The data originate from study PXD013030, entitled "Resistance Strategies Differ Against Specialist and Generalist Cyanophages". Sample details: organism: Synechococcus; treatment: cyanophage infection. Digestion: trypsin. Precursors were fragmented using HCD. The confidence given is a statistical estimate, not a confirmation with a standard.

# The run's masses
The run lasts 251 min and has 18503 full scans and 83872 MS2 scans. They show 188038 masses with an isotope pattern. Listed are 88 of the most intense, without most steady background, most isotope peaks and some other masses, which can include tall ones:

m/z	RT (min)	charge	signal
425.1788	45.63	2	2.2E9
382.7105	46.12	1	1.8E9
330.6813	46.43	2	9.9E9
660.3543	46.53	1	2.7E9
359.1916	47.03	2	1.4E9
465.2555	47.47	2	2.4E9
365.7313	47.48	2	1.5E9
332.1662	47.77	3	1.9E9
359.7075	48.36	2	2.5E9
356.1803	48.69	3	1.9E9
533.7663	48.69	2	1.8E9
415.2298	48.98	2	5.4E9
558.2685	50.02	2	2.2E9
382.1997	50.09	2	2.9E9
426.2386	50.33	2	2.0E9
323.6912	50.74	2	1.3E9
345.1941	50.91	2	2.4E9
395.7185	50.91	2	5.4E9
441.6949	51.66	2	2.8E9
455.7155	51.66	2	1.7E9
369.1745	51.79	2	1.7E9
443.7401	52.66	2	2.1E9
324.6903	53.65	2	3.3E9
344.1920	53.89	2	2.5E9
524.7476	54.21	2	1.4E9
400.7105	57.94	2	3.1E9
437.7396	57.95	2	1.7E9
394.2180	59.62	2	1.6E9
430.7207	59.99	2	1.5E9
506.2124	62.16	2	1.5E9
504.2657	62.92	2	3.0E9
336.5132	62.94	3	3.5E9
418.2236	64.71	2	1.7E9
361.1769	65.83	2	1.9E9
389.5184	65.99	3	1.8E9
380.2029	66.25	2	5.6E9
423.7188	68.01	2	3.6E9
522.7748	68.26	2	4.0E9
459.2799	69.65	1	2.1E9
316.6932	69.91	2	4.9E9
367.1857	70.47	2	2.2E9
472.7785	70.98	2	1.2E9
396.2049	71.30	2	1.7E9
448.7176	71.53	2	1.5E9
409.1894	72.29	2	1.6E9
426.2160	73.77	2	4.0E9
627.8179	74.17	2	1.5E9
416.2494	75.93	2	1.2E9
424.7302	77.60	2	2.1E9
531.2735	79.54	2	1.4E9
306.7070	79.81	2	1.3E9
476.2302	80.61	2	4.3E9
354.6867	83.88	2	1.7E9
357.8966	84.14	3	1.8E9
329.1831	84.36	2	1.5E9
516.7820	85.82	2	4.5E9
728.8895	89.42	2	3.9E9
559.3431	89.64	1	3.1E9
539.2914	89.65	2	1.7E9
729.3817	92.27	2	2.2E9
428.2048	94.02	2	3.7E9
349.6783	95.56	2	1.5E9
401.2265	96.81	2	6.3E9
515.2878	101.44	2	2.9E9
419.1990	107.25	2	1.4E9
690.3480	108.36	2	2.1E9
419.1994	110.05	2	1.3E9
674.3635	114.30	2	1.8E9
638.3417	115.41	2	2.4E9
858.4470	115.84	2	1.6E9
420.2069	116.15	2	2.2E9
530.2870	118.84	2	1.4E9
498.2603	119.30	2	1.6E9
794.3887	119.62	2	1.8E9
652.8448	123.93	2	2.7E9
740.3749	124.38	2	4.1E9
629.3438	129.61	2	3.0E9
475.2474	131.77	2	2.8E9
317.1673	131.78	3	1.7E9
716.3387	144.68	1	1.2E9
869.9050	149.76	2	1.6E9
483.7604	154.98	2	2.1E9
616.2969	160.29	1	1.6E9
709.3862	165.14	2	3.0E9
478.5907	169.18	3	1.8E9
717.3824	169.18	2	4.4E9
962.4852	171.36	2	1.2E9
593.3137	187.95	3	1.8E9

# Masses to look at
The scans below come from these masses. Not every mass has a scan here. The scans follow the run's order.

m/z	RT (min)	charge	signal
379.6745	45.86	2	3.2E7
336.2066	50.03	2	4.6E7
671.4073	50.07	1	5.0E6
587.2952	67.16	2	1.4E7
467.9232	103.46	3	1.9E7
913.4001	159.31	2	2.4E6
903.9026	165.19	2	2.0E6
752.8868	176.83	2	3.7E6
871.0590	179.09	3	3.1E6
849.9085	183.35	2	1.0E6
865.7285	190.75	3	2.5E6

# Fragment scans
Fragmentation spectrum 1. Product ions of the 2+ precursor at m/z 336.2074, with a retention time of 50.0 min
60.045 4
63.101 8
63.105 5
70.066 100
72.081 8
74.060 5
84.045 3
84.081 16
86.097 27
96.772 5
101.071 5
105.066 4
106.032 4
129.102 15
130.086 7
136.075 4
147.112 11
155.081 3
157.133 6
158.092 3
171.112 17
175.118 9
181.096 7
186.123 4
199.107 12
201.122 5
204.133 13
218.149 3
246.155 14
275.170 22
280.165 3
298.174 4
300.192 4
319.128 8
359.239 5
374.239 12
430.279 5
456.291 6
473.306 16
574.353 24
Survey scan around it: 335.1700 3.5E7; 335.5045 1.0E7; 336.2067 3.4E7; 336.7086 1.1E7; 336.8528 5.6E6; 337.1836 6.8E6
Matched peaks: y1 = 147.112, y2 = 204.133, y3 = 275.170, y4 = 374.239, y5 = 473.306, y6 = 574.353, b2 = 199.107, b3 = 298.174, y1-H2O = 129.102, y1-NH3 = 130.086, y2-H2O = 186.123, b2-H2O = 181.096, b3-H2O = 280.165, a2 = 171.112, internal TV = 201.122, internal TVV = 300.192, imm. P = 70.066, imm. V = 72.081, imm. T = 74.060, imm. K-NH3 = 84.081
Rank 1: PTVVAGK - 0.99

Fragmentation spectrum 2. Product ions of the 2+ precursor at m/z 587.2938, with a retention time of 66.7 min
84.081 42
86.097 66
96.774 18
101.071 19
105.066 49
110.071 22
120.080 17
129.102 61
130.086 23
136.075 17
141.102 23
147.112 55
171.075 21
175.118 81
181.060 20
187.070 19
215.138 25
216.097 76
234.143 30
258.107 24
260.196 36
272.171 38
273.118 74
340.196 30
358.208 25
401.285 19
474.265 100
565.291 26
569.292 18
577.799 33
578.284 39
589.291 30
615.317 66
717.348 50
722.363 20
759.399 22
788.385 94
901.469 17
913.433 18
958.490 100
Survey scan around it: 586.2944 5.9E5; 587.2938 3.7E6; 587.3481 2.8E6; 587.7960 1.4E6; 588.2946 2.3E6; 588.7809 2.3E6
Matched peaks: y1 = 175.118, y4 = 474.265, y5 = 589.291, y6 = 717.348, y7 = 788.385, y8 = 901.469, y9 = 958.490, b2 = 216.097, b3 = 273.118, precursor-H2O++ = 578.284, imm. L/I = 86.097, imm. Q = 101.071
Rank 1: SQGLAQDPTTR - 0.99

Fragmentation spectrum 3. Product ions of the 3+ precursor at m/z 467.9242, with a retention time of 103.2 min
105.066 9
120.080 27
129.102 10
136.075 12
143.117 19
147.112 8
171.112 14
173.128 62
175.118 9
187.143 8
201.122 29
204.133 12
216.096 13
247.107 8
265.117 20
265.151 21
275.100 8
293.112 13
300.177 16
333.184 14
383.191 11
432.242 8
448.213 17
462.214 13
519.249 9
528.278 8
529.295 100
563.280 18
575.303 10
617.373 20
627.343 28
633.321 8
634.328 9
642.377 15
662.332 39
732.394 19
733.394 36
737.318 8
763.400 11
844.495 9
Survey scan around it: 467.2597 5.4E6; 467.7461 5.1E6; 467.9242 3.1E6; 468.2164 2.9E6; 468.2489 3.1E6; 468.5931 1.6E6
Matched peaks: y1 = 147.112, y2 = 204.133, y4 = 462.214, y5 = 575.303, y6 = 662.332, b5 = 528.278, b6 = 627.343, a1 = 129.102
Rank 1: (+57.02)-VGKEGVISLEEGK - 0.30; VGK(+57.02)EGVISLEEGK - 0.30; VGKE(+57.02)GVISLEEGK - 0.05

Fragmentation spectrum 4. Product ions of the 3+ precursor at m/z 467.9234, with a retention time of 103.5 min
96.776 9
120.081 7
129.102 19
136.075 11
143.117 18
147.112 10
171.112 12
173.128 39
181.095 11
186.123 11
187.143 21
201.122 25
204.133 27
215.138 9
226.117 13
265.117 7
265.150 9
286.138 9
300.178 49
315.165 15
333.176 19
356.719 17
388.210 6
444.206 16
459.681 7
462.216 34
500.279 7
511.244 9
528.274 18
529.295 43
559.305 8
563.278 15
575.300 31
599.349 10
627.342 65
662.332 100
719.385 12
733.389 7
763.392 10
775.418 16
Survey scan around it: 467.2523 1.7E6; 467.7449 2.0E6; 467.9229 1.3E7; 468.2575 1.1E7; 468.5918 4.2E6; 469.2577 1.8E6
Matched peaks: y1 = 147.112, y2 = 204.133, y3 = 333.176, y4 = 462.216, y5 = 575.300, y6 = 662.332, y7 = 775.418, y7++ = 388.210, b5 = 528.274, b6 = 627.342, y3-H2O = 315.165, y4-H2O = 444.206, b5-NH3 = 511.244, a1 = 129.102, a2 = 186.123, a5 = 500.279, a6 = 599.349, internal IS-CO = 173.128, internal IS = 201.122, internal EGV = 286.138
Rank 1: (+57.02)-VGKEGVISLEEGK - 0.50; VGK(+57.02)EGVISLEEGK - 0.20

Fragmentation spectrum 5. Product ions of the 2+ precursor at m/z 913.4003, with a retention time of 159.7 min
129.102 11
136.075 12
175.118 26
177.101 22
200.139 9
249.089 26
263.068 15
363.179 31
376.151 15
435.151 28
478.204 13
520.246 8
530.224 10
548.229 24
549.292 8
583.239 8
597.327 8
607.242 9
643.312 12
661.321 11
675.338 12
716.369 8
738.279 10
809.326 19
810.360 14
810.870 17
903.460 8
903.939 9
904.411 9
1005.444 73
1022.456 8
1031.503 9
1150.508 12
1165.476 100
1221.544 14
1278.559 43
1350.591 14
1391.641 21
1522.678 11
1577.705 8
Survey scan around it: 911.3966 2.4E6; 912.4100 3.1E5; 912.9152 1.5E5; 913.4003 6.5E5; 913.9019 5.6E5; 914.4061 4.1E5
Matched peaks: y1 = 175.118, y3 = 363.179, y4 = 478.204, y5 = 607.242, y6 = 738.279, y7 = 809.326, y9 = 1005.444, y10 = 1165.476, y10++ = 583.239, y11 = 1278.559, y12 = 1391.641, y14 = 1577.705, b2 = 249.089, b4 = 435.151, b5 = 548.229, b6 = 661.321, b5-H2O = 530.224, b6-H2O = 643.312
Rank 1: M(+15.99)TGELIC(+57.02)PVAMEN(+0.98)GMR - 0.99

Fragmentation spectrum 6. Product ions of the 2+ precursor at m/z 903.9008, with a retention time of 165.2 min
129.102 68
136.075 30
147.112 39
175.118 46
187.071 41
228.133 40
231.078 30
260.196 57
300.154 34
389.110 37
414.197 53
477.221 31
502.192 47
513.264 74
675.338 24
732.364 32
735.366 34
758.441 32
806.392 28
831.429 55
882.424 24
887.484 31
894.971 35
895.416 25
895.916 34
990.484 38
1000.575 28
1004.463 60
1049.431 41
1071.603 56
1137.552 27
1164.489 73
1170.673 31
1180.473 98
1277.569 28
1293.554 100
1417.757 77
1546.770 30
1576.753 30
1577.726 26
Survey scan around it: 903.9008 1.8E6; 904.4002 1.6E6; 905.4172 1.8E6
Matched peaks: y1 = 175.118, y4 = 477.221, y9 = 1004.463, y10 = 1164.489, y11 = 1277.569, b2 = 231.078
Rank 1: M(+15.99)T(-18.01)GELIC(+57.02)PVAMENGMR - 0.25; M(+15.99)TGE(-18.01)LIC(+57.02)PVAMENGMR - 0.15

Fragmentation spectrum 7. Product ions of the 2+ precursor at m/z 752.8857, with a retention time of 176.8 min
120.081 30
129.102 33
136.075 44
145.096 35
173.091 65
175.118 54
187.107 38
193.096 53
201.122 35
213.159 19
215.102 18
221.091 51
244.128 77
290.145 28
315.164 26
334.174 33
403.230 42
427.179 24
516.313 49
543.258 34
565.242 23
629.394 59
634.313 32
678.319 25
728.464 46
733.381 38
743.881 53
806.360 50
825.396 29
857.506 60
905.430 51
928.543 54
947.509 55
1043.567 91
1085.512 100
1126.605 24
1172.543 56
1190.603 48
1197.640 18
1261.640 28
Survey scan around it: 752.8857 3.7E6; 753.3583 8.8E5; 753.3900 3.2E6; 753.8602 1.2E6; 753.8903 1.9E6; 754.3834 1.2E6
Matched peaks: y1 = 175.118, y2 = 290.145, y3 = 403.230, y4 = 516.313, y5 = 629.394, y6 = 728.464, y7 = 857.506, y8 = 928.543, y9 = 1043.567, y10 = 1190.603, y11 = 1261.640, b2 = 173.091, b3 = 244.128, b4 = 315.164, y10-CH4SO = 1126.605, y11-CH4SO = 1197.640, a2 = 145.096, precursor-H2O++ = 743.881, internal VL = 213.159
Rank 1: TAAAM(+15.99)DAEVLLLDR - 0.99

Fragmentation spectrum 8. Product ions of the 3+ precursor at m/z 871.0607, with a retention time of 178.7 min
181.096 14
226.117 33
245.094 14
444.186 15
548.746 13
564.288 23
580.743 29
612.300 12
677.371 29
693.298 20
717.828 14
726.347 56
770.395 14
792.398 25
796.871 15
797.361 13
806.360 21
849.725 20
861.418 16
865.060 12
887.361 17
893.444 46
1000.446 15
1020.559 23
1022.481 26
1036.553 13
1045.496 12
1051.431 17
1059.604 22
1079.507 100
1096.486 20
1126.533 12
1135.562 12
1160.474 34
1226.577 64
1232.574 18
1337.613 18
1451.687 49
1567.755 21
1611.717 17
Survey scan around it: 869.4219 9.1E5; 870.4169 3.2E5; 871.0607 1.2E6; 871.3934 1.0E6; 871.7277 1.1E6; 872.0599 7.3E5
Matched peaks: y4 = 564.288, y5 = 677.371, y6 = 792.398, y7 = 893.444, y8 = 1022.481, y9 = 1079.507, y10 = 1226.577, y12 = 1451.687, y12++ = 726.347, y13 = 1611.717, y13++ = 806.360, y18++ = 1126.533, y20++ = 1232.574, b2 = 245.094, b7 = 887.361, b7++ = 444.186, b8 = 1000.446, b9 = 1160.474, b9++ = 580.743, b11++ = 693.298, y11-NH3 = 1337.613, y12-NH3++ = 717.828, y13-H2O++ = 797.361, b2-CH4SO = 181.096, b9-CH4SO = 1096.486, precursor-CH4SO+++ = 849.725, precursor-H2O+++ = 865.060, internal PQ = 226.117
Rank 1: M(+15.99)PDYINHIC(+57.02)PQFGETDINFQR - 0.99

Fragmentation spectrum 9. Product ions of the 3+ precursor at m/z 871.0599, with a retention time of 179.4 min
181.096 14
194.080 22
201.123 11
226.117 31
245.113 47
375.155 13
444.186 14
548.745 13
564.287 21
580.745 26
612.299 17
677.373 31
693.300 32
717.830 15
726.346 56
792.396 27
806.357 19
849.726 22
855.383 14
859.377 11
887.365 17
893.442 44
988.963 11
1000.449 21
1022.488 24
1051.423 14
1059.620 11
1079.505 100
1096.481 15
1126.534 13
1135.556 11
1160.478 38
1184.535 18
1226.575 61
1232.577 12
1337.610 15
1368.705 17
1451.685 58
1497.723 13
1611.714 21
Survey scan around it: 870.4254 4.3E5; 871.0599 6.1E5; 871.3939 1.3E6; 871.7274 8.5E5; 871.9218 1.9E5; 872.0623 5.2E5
Same precursor as scan 8. Recurring here: that scan's y9, y10, y12, y12++, y13, y13++, y18++ and y20++.
Matched peaks: y4 = 564.287, y5 = 677.373, y6 = 792.396, y7 = 893.442, y8 = 1022.488, y9 = 1079.505, y10 = 1226.575, y12 = 1451.685, y12++ = 726.346, y13 = 1611.714, y13++ = 806.357, y18++ = 1126.534, y20++ = 1232.577, b7 = 887.365, b7++ = 444.186, b8 = 1000.449, b9 = 1160.478, b9++ = 580.745, b11++ = 693.300, y11-NH3 = 1337.610, y12-NH3++ = 717.830, b2-CH4SO = 181.096, b9-CH4SO = 1096.481, a7 = 859.377, precursor-CH4SO+++ = 849.726, internal PQ = 226.117
Rank 1: M(+15.99)PDYINHIC(+57.02)PQFGETDINFQR - 0.99

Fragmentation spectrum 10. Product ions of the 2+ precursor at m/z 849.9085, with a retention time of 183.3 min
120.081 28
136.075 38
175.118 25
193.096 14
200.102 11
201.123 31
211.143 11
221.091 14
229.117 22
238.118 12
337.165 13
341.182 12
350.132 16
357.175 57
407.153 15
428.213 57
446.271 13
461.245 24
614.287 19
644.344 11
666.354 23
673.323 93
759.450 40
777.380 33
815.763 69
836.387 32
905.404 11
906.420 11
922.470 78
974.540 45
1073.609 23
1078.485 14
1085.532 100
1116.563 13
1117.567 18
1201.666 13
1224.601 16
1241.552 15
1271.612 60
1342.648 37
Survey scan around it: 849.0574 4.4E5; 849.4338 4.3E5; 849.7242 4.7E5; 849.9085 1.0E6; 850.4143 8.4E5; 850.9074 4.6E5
Matched peaks: y1 = 175.118, y4 = 446.271, y6 = 666.354, y9 = 922.470, y10 = 1085.532, y11 = 1271.612, y12 = 1342.648, b2 = 229.117, b3 = 357.175, b4 = 428.213, b5 = 614.287, b8 = 905.404, y7-NH3 = 777.380, a2 = 201.123, internal GY-CO = 193.096, internal QA = 200.102, internal GY = 221.091, imm. Y = 136.075
Rank 1: DLQAWYAGQGYSLAR - 0.90

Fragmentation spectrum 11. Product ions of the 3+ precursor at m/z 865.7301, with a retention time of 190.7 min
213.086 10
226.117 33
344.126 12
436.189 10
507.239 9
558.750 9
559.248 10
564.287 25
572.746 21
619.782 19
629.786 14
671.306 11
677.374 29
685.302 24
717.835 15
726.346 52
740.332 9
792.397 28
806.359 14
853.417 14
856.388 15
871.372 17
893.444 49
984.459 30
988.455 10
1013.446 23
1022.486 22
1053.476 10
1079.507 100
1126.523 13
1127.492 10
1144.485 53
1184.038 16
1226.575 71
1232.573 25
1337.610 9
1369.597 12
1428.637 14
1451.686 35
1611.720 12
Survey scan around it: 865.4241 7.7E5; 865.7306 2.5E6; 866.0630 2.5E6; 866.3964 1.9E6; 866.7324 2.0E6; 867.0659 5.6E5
Compared with scan 9, the neutral mass is about 15.99 Da lighter. Recurring here: that scan's y9, y10, y12, y12++, y13, y13++, y18++ and y20++. Shifted by that mass, divided by the ion's charge: scan 9's b7 to 871.372, b7++ to 436.189, b8 to 984.459, b9 to 1144.485, b9++ to 572.746.
Matched peaks: y4 = 564.287, y5 = 677.374, y6 = 792.397, y7 = 893.444, y8 = 1022.486, y9 = 1079.507, y10 = 1226.575, y12 = 1451.686, y12++ = 726.346, y13 = 1611.720, y13++ = 806.359, y16++ = 988.455, y18++ = 1126.523, y19++ = 1184.038, y20++ = 1232.573, b3 = 344.126, b7 = 871.372, b7++ = 436.189, b8 = 984.459, b9 = 1144.485, b9++ = 572.746, b11 = 1369.597, b11++ = 685.302, y11-NH3 = 1337.610, y12-NH3++ = 717.835, internal PD = 213.086, internal PQ = 226.117, internal PQFGE = 559.248, internal PDYINH = 740.332
Rank 1: MPDYINHIC(+57.02)PQFGETDINFQR - 0.99

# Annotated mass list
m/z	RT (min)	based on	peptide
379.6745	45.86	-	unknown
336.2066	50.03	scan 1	PTVVAGK
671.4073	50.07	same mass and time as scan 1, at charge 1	PTVVAGK
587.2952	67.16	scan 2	SQGLAQDPTTR
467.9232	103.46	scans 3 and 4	(+57.02)-VGKEGVISLEEGK (only a guess)
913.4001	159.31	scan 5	M(+15.99)TGELIC(+57.02)PVAMEN(+0.98)GMR
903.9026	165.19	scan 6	M(+15.99)T(-18.01)GELIC(+57.02)PVAMENGMR (only a guess)
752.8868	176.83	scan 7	TAAAM(+15.99)DAEVLLLDR
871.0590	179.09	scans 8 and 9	M(+15.99)PDYINHIC(+57.02)PQFGETDINFQR
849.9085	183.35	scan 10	DLQAWYAGQGYSLAR
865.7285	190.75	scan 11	MPDYINHIC(+57.02)PQFGETDINFQR